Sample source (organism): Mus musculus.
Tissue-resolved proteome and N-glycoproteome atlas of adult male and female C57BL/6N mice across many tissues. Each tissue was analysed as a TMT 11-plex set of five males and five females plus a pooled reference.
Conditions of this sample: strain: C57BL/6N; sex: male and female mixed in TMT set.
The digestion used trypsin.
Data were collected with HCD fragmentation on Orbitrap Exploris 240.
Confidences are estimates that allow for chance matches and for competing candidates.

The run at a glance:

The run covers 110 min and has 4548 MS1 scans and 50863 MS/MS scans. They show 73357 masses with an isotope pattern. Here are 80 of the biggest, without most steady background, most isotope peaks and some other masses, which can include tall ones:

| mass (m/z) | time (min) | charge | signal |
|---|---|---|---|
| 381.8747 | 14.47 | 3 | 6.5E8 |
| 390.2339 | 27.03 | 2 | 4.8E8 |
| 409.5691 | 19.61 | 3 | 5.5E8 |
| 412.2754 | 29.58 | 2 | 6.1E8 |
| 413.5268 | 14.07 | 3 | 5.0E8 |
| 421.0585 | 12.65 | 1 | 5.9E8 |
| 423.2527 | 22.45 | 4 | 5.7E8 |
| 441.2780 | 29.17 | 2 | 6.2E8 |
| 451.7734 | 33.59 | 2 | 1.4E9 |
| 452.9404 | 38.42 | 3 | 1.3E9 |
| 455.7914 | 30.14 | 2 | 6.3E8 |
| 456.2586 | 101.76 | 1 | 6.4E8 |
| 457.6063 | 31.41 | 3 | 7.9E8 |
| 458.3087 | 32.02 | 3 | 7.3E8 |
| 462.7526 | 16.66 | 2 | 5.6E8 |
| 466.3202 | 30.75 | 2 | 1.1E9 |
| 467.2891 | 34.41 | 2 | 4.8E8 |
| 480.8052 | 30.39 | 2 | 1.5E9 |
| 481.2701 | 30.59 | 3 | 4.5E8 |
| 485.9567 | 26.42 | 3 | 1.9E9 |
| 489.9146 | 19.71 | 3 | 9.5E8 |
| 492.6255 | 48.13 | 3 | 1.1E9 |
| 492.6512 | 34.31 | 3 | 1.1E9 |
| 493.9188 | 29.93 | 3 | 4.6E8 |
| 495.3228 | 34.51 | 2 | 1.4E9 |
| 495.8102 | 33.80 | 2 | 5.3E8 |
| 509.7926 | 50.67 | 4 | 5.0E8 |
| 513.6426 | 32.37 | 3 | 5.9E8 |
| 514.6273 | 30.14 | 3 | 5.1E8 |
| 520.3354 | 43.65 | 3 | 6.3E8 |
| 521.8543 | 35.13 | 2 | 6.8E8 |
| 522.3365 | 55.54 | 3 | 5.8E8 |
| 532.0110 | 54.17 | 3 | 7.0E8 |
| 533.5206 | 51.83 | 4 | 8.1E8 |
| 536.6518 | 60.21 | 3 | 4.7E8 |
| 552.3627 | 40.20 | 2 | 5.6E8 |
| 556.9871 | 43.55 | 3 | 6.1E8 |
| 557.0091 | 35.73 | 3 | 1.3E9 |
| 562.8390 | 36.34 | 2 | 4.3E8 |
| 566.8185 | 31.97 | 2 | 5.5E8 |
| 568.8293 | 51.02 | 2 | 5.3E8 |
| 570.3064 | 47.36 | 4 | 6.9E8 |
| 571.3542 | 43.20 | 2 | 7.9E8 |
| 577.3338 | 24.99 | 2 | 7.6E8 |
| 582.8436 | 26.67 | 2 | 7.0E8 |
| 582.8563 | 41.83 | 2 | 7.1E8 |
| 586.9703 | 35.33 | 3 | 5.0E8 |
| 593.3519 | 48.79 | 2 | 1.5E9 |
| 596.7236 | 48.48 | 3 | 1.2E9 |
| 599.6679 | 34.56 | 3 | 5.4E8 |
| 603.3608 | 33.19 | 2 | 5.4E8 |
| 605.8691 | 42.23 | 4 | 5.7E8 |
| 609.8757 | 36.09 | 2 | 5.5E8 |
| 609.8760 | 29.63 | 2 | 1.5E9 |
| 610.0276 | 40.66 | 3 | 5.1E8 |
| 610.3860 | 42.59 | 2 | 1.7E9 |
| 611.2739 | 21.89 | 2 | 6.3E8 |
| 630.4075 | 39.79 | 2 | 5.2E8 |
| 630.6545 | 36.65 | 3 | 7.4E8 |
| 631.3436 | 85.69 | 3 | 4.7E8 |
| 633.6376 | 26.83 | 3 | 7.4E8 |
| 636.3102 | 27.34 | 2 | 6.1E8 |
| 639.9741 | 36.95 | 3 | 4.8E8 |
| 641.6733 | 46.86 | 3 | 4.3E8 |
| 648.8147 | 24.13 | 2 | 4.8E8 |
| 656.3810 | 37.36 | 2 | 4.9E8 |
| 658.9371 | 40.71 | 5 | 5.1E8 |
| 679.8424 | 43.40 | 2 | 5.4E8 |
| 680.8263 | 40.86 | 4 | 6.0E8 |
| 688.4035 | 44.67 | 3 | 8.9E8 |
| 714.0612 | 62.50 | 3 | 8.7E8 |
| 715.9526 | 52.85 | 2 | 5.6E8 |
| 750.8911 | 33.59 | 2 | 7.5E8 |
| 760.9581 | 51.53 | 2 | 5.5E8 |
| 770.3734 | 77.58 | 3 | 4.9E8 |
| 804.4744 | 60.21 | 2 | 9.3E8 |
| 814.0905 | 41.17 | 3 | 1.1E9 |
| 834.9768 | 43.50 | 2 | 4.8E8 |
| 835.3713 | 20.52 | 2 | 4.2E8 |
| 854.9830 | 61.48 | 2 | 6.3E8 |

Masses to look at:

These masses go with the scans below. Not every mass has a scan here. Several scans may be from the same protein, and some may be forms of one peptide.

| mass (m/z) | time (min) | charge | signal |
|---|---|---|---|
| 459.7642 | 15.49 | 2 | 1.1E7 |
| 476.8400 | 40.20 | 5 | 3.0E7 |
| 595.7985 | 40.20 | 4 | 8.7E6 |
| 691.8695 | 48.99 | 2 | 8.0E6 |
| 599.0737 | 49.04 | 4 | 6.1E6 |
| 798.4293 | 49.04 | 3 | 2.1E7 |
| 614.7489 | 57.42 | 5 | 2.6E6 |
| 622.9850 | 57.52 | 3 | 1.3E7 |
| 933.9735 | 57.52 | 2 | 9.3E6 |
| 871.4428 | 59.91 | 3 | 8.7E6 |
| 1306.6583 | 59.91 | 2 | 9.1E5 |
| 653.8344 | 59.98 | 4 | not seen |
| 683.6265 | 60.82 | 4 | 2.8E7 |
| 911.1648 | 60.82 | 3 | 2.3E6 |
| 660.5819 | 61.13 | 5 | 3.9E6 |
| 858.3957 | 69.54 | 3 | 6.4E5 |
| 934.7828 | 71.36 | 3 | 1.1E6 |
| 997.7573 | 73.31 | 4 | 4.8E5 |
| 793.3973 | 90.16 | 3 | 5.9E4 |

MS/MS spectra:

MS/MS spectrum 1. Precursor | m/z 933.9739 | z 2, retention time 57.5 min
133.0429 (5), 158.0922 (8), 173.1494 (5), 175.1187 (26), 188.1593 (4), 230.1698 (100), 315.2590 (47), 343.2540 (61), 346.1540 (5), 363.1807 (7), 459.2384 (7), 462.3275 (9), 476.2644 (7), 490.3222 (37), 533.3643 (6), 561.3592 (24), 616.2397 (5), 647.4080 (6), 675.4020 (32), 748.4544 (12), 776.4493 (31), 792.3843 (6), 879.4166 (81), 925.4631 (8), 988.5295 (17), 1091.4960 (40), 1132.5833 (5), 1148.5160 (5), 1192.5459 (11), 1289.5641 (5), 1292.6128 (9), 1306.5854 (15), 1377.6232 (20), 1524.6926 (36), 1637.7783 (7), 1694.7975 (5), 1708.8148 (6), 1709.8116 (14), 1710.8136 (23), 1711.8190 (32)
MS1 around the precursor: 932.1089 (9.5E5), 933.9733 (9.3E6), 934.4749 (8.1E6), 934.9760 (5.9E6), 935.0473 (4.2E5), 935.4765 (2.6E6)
Possible identities:
#1 (+229.16)-IFANTPDSGC(+57.02)VLGMR (prob. 99%)
Protein: ATP-dependent 6-phosphofructokinase, muscle type (Pfkm, P47857)
Ion assignments:
133.0429	Imm-C(cam)
158.0922	y1-NH3
175.1187	y1
230.1698	tag ion
315.2590	a1
343.2540	b1
346.1540	y3-NH3
363.1807	y3
459.2384	y4-NH3
462.3275	a2
476.2644	y4
490.3222	b2
533.3643	a3
561.3592	b3
616.2397	internal-PDSGC(+57.02)V
647.4080	a4
675.4020	b4
748.4544	a5
776.4493	b5
792.3843	y7
879.4166	y8
925.4631	precursor-NH3^2
988.5295	b7
1091.4960	y10
1132.5833	b9
1192.5459	y11
1289.5641	y12-NH3
1292.6128	b10
1306.5854	y12
1377.6232	y13
1524.6926	y14

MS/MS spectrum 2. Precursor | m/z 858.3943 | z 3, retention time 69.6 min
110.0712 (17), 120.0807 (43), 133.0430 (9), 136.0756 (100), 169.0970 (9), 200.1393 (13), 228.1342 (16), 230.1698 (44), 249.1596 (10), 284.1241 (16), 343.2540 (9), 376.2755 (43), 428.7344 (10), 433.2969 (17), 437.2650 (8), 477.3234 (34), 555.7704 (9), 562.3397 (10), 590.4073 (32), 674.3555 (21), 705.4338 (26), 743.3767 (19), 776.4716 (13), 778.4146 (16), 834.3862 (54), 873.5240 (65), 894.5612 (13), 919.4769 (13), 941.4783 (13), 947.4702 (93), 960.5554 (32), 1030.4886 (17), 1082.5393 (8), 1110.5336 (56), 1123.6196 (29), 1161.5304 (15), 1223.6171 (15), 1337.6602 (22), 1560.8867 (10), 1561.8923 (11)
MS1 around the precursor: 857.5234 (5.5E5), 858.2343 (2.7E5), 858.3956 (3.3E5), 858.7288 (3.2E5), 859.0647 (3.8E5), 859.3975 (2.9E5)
Possible identities:
#1 C(+57.02)NENYTTDFIFNLYSEEGK(+229.16) (prob. 90%)
Protein: ATP-dependent 6-phosphofructokinase, muscle type (Pfkm, P47857)
Ion assignments:
120.0807	Imm-F
133.0430	a1
136.0756	Imm-Y
230.1698	tag ion
376.2755	y1
433.2969	y2
562.3397	y3
674.3555	y4-NH3
778.4146	y5
941.4783	y6

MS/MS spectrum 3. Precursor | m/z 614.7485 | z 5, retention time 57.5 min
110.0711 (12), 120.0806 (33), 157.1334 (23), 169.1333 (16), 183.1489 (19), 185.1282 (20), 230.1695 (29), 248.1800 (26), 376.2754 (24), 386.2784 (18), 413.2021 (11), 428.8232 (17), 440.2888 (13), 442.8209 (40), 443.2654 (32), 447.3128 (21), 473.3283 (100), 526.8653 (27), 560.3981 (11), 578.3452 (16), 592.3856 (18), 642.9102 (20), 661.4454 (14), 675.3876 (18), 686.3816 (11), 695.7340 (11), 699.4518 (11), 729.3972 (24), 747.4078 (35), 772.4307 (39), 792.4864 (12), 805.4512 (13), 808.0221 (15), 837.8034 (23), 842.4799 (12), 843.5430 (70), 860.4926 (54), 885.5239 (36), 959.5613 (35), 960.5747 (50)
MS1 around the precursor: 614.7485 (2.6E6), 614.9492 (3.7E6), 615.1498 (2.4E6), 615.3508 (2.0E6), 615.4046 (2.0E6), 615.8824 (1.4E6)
Possible identities:
#1 ALVFQPVTELK(+229.16)DQTDFEHRIPK(+229.16) (prob. 99%)
Protein: ATP-dependent 6-phosphofructokinase, muscle type (Pfkm, P47857)
Ion assignments:
110.0711	Imm-H
120.0806	Imm-F
157.1334	a2
185.1282	b2
230.1695	tag ion
376.2754	y1
440.2888	y5^2
473.3283	y2
578.3452	y7^2
686.3816	y9^2
695.7340	y13^3
772.4307	y15^3
805.4512	y16^3
837.8034	y17^3

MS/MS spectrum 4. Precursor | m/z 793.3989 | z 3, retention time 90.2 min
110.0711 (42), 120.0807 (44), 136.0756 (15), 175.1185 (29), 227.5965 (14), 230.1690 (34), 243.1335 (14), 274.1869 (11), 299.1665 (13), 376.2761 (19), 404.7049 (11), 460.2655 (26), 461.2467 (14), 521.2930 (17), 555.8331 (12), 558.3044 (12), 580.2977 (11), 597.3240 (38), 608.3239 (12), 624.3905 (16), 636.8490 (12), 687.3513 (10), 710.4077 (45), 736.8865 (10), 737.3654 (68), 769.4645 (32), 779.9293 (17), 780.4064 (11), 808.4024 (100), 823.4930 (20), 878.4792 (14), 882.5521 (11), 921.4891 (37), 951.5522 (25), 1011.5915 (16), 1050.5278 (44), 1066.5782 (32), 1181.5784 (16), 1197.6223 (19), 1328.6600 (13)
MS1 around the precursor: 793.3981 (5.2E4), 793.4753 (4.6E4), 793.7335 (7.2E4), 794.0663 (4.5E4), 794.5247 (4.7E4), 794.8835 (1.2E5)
Possible identities:
#1 (+229.16)-YQSEAIEMMDQIIHWVR (prob. 99%)
Protein: N-acylglucosamine 2-epimerase (Renbp, P82343)
Ion assignments:
110.0711	Imm-H
136.0756	Imm-Y
175.1185	y1
230.1690	tag ion
243.1335	internal-IE
274.1869	y2
299.1665	y4^2
460.2655	y3
521.2930	b2
580.2977	y4-NH3
597.3240	y4
608.3239	b3
710.4077	y5
737.3654	b4
780.4064	a5
808.4024	b5
823.4930	y6
921.4891	b6
951.5522	y7
1050.5278	b7
1066.5782	y8
1181.5784	b8
1197.6223	y9
1328.6600	y10

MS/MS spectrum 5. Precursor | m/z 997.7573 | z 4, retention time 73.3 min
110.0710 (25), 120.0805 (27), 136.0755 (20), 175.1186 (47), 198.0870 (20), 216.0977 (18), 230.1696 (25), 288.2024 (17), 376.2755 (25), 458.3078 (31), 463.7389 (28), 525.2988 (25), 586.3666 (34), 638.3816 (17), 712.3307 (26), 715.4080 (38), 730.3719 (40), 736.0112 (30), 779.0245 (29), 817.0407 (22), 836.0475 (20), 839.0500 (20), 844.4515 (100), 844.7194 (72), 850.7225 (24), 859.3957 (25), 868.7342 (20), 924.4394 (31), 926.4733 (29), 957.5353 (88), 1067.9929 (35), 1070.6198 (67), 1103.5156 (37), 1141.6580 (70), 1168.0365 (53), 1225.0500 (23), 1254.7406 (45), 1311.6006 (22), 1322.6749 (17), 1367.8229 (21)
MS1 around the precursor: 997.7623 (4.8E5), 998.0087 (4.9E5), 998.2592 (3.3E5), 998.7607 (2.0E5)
Possible identities:
#1 (+229.16)-SAHLC(+57.02)QPEGIHIC(+57.02)DGTEAENTAILALLEEQGLIR (prob. 99%)
Protein: Phosphoenolpyruvate carboxykinase [GTP], mitochondrial (Pck2, Q8BH04)
Ion assignments:
110.0710	Imm-H
175.1186	y1
198.0870	internal-NT-H2O
216.0977	internal-NT
230.1696	tag ion
288.2024	y2
458.3078	y4
463.7389	b6^2
525.2988	b3
586.3666	y5
638.3816	b4
712.3307	b17^3
715.4080	y6
730.3719	b11^2
736.0112	b18^3
779.0245	b19^3
817.0407	b20^3
844.4515	y7
850.7225	b21^3
924.4394	b14^2
926.4733	b6
957.5353	y8
1067.9929	b17^2
1070.6198	y9
1103.5156	b18^2
1141.6580	y10
1168.0365	b19^2
1225.0500	b20^2
1254.7406	y11
1322.6749	b10
1367.8229	y12

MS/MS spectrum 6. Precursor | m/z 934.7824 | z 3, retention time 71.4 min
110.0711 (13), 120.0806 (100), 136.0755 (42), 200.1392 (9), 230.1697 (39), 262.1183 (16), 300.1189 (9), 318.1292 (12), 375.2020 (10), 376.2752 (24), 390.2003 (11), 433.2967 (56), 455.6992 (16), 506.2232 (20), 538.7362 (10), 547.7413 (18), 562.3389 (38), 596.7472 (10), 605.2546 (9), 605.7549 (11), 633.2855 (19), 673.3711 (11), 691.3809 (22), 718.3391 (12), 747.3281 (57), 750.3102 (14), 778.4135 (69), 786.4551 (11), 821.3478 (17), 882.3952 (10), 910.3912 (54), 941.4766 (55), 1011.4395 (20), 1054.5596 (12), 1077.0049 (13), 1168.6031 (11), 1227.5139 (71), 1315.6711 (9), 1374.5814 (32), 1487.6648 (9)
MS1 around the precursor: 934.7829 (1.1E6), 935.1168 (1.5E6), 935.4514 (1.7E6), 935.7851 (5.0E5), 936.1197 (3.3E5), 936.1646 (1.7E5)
Relative to scan 2, the neutral mass is about 229.16 Da heavier. Shared peaks include that scan's y1, y2, y3, y5 and y6.
Possible identities:
#1 (+229.16)-C(+57.02)NENYTTDFIFNLYSEEGK(+229.16) (prob. 99%)
Protein: ATP-dependent 6-phosphofructokinase, muscle type (Pfkm, P47857)
Ion assignments:
120.0806	Imm-F
136.0755	Imm-Y
230.1697	tag ion
262.1183	internal-FN
300.1189	internal-TTD-H2O
318.1292	internal-TTD
375.2020	internal-IFN
376.2752	y1
390.2003	b1
433.2967	y2
562.3389	y3
633.2855	b3
673.3711	y4-H2O
691.3809	y4
747.3281	b4
778.4135	y5
882.3952	a5
910.3912	b5
941.4766	y6
1011.4395	b6
1054.5596	y7
1168.6031	y8
1227.5139	b8
1315.6711	y9
1374.5814	b9
1487.6648	b10

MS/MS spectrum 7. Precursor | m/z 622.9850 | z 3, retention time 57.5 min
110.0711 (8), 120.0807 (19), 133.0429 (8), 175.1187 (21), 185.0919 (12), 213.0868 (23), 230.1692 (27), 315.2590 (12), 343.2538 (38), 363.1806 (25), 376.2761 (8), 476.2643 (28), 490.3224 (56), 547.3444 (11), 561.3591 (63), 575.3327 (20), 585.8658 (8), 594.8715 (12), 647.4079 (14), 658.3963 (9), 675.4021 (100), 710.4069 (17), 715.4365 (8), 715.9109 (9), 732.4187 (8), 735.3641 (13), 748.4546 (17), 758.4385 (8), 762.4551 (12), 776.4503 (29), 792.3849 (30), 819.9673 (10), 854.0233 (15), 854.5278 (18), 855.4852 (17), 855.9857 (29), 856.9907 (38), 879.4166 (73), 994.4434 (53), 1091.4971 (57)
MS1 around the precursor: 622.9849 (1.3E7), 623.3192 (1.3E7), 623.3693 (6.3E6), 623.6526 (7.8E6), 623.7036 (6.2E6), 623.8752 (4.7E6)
Same neutral mass as scan 1, at another charge and at about the same time. Recurring here: that scan's b4, b5, y1, y3, y4, y7, y8 and y10.
Possible identities:
#1 (+229.16)-IFANTPDSGC(+57.02)VLGMR (prob. 99%)
Protein: ATP-dependent 6-phosphofructokinase, muscle type (Pfkm, P47857)
Ion assignments:
120.0807	Imm-F
133.0429	Imm-C(cam)
175.1187	y1
185.0919	internal-PD-CO
213.0868	internal-PD
230.1692	tag ion
315.2590	a1
343.2538	b1
363.1806	y3
476.2643	y4
490.3224	b2
561.3591	b3
575.3327	y5
647.4079	a4
675.4021	b4
735.3641	y6
748.4546	a5
758.4385	b5-H2O
776.4503	b5
792.3849	y7
855.4852	b6-H2O
879.4166	y8
994.4434	y9
1091.4971	y10

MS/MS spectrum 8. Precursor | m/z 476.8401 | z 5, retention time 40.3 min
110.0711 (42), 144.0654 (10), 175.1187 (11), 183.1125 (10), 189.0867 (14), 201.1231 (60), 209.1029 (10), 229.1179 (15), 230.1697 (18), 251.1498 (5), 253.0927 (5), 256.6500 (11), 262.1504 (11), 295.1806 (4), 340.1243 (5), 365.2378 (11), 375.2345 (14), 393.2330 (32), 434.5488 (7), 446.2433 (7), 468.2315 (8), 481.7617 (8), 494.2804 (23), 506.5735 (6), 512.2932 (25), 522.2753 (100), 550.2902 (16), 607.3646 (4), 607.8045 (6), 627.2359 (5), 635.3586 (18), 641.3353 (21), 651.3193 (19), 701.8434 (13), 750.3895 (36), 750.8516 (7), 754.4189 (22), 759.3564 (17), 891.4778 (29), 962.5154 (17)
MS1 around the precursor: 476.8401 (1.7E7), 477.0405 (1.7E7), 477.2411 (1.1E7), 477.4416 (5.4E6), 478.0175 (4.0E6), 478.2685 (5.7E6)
Possible identities:
#1 (+229.16)-YEIDLDTSDHAHLEHISR (prob. 99%)
Protein: ATP-dependent 6-phosphofructokinase, muscle type (Pfkm, P47857)
Ion assignments:
110.0711	Imm-H
175.1187	y1
183.1125	internal-IS-H2O
189.0867	internal-TS
201.1231	internal-IS
209.1029	internal-HA
229.1179	internal-ID
230.1697	tag ion
251.1498	internal-HL
253.0927	internal-DH
256.6500	y4^2
262.1504	y2
340.1243	internal-SDH
365.2378	a1
375.2345	y3
393.2330	b1
434.5488	y11^3
446.2433	y7^2
468.2315	y12^3
481.7617	y8^2
494.2804	a2
506.5735	y13^3
512.2932	y4
522.2753	b2
550.2902	y9^2
607.3646	a3
607.8045	y10^2
635.3586	b3
641.3353	y5
651.3193	y11^2
701.8434	y12^2
750.3895	b4
754.4189	y6
759.3564	y13^2
891.4778	y7
962.5154	y8

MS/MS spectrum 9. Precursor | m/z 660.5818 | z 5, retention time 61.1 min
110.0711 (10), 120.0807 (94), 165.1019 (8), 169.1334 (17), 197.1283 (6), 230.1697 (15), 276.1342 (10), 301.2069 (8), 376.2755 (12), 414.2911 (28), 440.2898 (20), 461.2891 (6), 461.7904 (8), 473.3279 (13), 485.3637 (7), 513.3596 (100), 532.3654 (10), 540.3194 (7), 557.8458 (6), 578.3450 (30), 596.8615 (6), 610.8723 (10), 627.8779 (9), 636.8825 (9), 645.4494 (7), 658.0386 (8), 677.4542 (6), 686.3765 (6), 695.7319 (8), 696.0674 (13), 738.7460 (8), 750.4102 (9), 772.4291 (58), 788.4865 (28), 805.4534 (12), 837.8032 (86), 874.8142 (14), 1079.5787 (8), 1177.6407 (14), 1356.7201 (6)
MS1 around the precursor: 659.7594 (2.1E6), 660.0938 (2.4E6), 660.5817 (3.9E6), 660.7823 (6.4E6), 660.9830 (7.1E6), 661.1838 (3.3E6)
Compared with scan 3, this peptide measures about 229.17 Da heavier. Shared peaks include scan 3's y2, y5^2, y7^2, y9^2, y13^3, y15^3, y16^3 and y17^3. Moved by the same mass: that scan's b2 to 414.2911.
Possible identities:
#1 (+229.16)-ALVFQPVTELK(+229.16)DQTDFEHRIPK(+229.16) (prob. 99%)
Protein: ATP-dependent 6-phosphofructokinase, muscle type (Pfkm, P47857)
Ion assignments:
110.0711	Imm-H
120.0807	Imm-F
169.1334	internal-PV-CO
197.1283	internal-PV
230.1697	tag ion
276.1342	internal-FQ
301.2069	b1
376.2755	y1
414.2911	b2
440.2898	y5^2
473.3279	y2
485.3637	a3
513.3596	b3
578.3450	y7^2
658.0386	y12^3
686.3765	y9^2
695.7319	y13^3
696.0674	y13^3 iso1
738.7460	y14^3
750.4102	y10^2
772.4291	y15^3
788.4865	b5
805.4534	y16^3
837.8032	y17^3

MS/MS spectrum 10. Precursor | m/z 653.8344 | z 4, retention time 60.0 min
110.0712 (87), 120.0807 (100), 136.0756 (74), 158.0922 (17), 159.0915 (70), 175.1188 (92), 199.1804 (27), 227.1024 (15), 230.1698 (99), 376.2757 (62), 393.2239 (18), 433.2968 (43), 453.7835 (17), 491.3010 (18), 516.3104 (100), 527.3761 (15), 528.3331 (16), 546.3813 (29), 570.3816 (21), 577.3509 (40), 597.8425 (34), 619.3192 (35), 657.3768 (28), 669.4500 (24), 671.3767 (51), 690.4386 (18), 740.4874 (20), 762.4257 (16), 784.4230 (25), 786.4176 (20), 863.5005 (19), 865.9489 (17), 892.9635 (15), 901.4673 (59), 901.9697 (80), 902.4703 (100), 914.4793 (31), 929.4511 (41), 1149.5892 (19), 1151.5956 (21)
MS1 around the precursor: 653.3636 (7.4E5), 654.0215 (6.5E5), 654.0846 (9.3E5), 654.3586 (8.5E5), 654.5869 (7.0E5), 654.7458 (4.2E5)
Possible identities:
#1 (+229.16)-GQIEEAGWSYVGGWTGQGGSK(+229.16) (prob. 90%)
Protein: ATP-dependent 6-phosphofructokinase, muscle type (Pfkm, P47857)
Ion assignments:
136.0756	Imm-Y
159.0915	Imm-W
230.1698	tag ion
376.2757	y1
528.3331	b3
577.3509	y4
657.3768	b4
762.4257	y6
786.4176	b5
914.4793	b7

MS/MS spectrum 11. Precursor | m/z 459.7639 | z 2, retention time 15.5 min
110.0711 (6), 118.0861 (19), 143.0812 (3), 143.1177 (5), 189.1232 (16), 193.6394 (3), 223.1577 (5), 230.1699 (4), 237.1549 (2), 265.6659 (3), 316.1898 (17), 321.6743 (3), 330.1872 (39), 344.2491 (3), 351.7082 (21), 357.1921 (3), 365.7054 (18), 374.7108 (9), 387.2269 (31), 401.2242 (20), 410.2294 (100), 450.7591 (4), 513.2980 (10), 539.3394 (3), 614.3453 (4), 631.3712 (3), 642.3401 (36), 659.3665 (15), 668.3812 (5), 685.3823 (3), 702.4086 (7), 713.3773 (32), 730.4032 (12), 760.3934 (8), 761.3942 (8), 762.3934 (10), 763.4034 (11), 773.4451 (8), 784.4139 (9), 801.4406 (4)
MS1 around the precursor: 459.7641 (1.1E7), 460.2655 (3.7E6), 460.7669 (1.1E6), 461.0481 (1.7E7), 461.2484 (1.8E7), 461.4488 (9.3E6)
Possible identities:
#1 (+229.16)-RSGEAAV (prob. 85%)
Protein: ATP-dependent 6-phosphofructokinase, muscle type (Pfkm, P47857)
Ion assignments:
118.0861	y1
143.0812	internal-AA
189.1232	y2
230.1699	tag ion
321.6743	b4-NH3^2
330.1872	b4^2
357.1921	b5-NH3^2
365.7054	b5^2
401.2242	b6^2
450.7591	precursor-H2O^2
513.2980	b3-NH3
631.3712	a4
642.3401	b4-NH3
659.3665	b4
702.4086	a5
713.3773	b5-NH3
730.4032	b5
773.4451	a6
784.4139	b6-NH3
801.4406	b6

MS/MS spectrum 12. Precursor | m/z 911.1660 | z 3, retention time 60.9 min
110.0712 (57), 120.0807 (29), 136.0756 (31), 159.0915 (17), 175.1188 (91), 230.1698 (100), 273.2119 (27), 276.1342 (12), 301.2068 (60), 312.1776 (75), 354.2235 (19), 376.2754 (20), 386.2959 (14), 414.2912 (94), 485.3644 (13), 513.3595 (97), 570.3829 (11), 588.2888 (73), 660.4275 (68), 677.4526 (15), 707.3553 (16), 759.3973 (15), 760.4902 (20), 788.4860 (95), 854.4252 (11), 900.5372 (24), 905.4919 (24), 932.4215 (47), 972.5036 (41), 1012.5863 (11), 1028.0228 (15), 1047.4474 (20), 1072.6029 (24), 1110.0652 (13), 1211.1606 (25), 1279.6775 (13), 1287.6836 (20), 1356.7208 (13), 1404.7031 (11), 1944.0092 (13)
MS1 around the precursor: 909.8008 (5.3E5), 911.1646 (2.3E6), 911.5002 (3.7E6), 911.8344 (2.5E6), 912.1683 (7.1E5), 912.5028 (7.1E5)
Against scan 9, this peptide measures about 567.40 Da lighter. Shared peaks include scan 9's b1, b2, b3 and b5.
Possible identities:
#1 (+229.16)-ALVFQPVTELK(+229.16)DQTDFEHR (prob. 99%)
Protein: ATP-dependent 6-phosphofructokinase, muscle type (Pfkm, P47857)
Ion assignments:
110.0712	Imm-H
120.0807	Imm-F
175.1188	y1
230.1698	tag ion
273.2119	a1
276.1342	internal-FQ
301.2068	b1
312.1776	y2
386.2959	a2
414.2912	b2
485.3644	a3
513.3595	b3
588.2888	y4
660.4275	b4
759.3973	y10^2
760.4902	a5
788.4860	b5
900.5372	b12^2
905.4919	precursor-NH3^3
932.4215	y7
972.5036	y14^2
1028.0228	y15-NH3^2
1047.4474	y8
1072.6029	b15^2
1110.0652	y16^2
1404.7031	y9
1944.0092	y14

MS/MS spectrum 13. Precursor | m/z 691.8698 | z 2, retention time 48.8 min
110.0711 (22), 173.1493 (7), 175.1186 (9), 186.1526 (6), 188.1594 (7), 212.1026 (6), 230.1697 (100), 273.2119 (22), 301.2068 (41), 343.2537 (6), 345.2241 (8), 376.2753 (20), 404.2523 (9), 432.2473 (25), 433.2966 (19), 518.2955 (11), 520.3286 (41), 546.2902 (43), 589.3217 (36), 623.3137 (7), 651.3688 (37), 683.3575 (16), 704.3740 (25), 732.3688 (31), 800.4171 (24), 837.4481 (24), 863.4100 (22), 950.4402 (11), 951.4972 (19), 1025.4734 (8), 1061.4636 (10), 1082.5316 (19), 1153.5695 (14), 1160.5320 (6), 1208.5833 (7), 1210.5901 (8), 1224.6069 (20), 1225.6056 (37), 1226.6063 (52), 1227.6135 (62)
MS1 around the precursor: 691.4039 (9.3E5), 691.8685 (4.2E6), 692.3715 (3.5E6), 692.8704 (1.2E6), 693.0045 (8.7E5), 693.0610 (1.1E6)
Possible identities:
#1 (+229.16)-AMNWMSGK(+229.16) (prob. 99%)
Protein: ATP-dependent 6-phosphofructokinase, muscle type (Pfkm, P47857)
Ion assignments:
230.1697	tag ion
273.2119	a1
301.2068	b1
376.2753	y1
404.2523	a2
432.2473	b2
433.2966	y2
518.2955	a3
520.3286	y3
546.2902	b3
651.3688	y4
683.3575	precursor-NH3^2
704.3740	a4
732.3688	b4
837.4481	y5
863.4100	b5
950.4402	b6
951.4972	y6
1082.5316	y7

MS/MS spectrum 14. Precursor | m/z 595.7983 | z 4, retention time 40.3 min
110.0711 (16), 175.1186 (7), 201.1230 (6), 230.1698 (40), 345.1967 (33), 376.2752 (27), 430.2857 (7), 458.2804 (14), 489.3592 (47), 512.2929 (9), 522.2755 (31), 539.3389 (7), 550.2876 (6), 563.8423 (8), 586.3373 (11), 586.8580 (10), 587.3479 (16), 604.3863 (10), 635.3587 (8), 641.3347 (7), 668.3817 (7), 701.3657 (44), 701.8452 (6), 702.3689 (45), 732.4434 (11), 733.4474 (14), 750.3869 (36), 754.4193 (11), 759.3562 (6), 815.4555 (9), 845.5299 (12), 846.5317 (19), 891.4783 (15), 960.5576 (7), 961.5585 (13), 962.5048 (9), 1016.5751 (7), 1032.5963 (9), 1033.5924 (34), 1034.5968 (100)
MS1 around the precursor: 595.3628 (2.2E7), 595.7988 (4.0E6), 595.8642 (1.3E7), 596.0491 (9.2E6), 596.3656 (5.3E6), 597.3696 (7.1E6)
Same neutral mass as scan 8, at another charge and at about the same time. The peaks in common include that scan's y1, y4, y5, y6, y7, y9^2, y12^2 and y13^2.
Possible identities:
#1 (+229.16)-YEIDLDTSDHAHLEHISR (prob. 99%)
Protein: ATP-dependent 6-phosphofructokinase, muscle type (Pfkm, P47857)
Ion assignments:
110.0711	Imm-H
175.1186	y1
230.1698	tag ion
512.2929	y4
522.2755	b2
550.2876	y9^2
635.3587	b3
641.3347	y5
701.8452	y12^2
750.3869	b4
754.4193	y6
759.3562	y13^2
891.4783	y7

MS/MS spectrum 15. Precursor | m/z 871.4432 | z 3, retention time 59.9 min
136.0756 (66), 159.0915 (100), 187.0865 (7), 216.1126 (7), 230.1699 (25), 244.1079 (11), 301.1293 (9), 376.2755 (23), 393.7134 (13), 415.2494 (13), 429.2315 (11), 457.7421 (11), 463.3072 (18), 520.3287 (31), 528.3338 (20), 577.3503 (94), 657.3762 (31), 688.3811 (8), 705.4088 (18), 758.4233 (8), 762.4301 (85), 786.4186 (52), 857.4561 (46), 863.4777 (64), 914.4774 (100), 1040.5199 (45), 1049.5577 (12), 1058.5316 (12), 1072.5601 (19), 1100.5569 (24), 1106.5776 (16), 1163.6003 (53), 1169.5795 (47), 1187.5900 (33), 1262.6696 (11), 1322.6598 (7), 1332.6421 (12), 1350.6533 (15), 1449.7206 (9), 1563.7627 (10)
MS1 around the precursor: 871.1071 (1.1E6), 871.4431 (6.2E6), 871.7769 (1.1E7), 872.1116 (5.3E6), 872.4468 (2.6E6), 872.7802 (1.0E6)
Same neutral mass as scan 10, in a different charge state and at about the same time. The peaks in common include that scan's b3, b4, b5, b7, y1, y4 and y6.
Possible identities:
#1 (+229.16)-GQIEEAGWSYVGGWTGQGGSK(+229.16) (prob. 99%)
Protein: ATP-dependent 6-phosphofructokinase, muscle type (Pfkm, P47857)
Ion assignments:
136.0756	Imm-Y
159.0915	Imm-W
216.1126	internal-GW-CO
230.1699	tag ion
244.1079	internal-GW
301.1293	internal-GGW
376.2755	y1
415.2494	b2
463.3072	y2
520.3287	y3
528.3338	b3
577.3503	y4
657.3762	b4
688.3811	y5-NH3
705.4088	y5
758.4233	a5
762.4301	y6
786.4186	b5
857.4561	b6
863.4777	y7
914.4774	b7
1049.5577	y8
1072.5601	a8
1100.5569	b8
1106.5776	y9
1163.6003	y10
1169.5795	b9-H2O
1187.5900	b9
1262.6696	y11
1322.6598	a10
1332.6421	b10-H2O
1350.6533	b10
1449.7206	b11
1563.7627	b13

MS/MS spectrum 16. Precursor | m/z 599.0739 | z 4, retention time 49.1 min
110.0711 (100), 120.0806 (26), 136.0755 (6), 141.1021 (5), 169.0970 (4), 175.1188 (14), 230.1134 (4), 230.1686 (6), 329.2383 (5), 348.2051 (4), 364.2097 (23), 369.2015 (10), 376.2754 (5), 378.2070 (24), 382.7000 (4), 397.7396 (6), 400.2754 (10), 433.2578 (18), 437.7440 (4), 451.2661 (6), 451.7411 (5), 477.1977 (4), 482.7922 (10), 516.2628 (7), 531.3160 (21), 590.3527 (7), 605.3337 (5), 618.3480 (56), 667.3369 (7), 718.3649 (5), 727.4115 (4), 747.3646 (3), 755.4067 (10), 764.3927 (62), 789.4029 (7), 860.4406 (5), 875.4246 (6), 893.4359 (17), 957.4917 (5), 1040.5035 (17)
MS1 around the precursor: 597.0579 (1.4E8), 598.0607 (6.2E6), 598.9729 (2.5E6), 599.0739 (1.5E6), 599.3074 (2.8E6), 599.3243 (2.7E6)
Possible identities:
#1 (+229.16)-GGLHTVAVMNVGAPAAGMNAAVR (prob. 90%)
Protein: ATP-dependent 6-phosphofructokinase, muscle type (Pfkm, P47857)
Ion assignments:
110.0711	Imm-H
175.1188	y1
230.1686	tag ion
348.2051	b5^2
397.7396	b6^2
433.2578	b7^2
482.7922	b8^2
605.3337	b10^2
718.3649	y7
789.4029	y8
860.4406	y9
957.4917	y10
Likely also present: (+229.16)-VAMSHFEPSEYIR [z=3] - b2 400.2754, y3 451.2661, b3 531.3160, b4 618.3480, y5 667.3369, b5 755.4067, y6 764.3927, y7 893.4359, y8 1040.5035

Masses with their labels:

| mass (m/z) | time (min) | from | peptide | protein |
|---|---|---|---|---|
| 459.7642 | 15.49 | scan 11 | (+229.16)-RSGEAAV | Pfkm |
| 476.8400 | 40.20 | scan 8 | (+229.16)-YEIDLDTSDHAHLEHISR | Pfkm |
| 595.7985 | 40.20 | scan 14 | (+229.16)-YEIDLDTSDHAHLEHISR | Pfkm |
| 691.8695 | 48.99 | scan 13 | (+229.16)-AMNWMSGK(+229.16) | Pfkm |
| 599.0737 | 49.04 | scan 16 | (+229.16)-GGLHTVAVMNVGAPAAGMNAAVR | Pfkm |
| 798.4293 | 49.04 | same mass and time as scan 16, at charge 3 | (+229.16)-GGLHTVAVMNVGAPAAGMNAAVR | Pfkm |
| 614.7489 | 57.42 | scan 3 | ALVFQPVTELK(+229.16)DQTDFEHRIPK(+229.16) | Pfkm |
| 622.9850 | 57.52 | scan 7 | (+229.16)-IFANTPDSGC(+57.02)VLGMR | Pfkm |
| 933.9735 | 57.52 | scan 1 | (+229.16)-IFANTPDSGC(+57.02)VLGMR | Pfkm |
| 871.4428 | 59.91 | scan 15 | (+229.16)-GQIEEAGWSYVGGWTGQGGSK(+229.16) | Pfkm |
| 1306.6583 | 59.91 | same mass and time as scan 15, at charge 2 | (+229.16)-GQIEEAGWSYVGGWTGQGGSK(+229.16) | Pfkm |
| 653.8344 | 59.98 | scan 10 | (+229.16)-GQIEEAGWSYVGGWTGQGGSK(+229.16) | Pfkm |
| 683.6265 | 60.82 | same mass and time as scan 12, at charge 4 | (+229.16)-ALVFQPVTELK(+229.16)DQTDFEHR | Pfkm |
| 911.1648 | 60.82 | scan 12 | (+229.16)-ALVFQPVTELK(+229.16)DQTDFEHR | Pfkm |
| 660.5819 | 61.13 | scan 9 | (+229.16)-ALVFQPVTELK(+229.16)DQTDFEHRIPK(+229.16) | Pfkm |
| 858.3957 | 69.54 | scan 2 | C(+57.02)NENYTTDFIFNLYSEEGK(+229.16) | Pfkm |
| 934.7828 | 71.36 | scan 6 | (+229.16)-C(+57.02)NENYTTDFIFNLYSEEGK(+229.16) | Pfkm |
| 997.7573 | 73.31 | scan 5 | (+229.16)-SAHLC(+57.02)QPEGIHIC(+57.02)DGTEAENTAILALLEEQGLIR | Pck2 |
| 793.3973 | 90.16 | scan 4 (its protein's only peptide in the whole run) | (+229.16)-YQSEAIEMMDQIIHWVR | Renbp (rests on one peptide) |

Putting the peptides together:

- Scans 1, 2, 3, 6, 7, 8, 9, 10, 11, 12, 13, 14, 15 and 16: 9 peptides of ATP-dependent 6-phosphofructokinase, muscle type (Pfkm, P47857). These scans cover residues 398-420, 446-466, 631-649, 683-690, 700-714, 717-738, 755-772 and 774-780 of its 780 residues.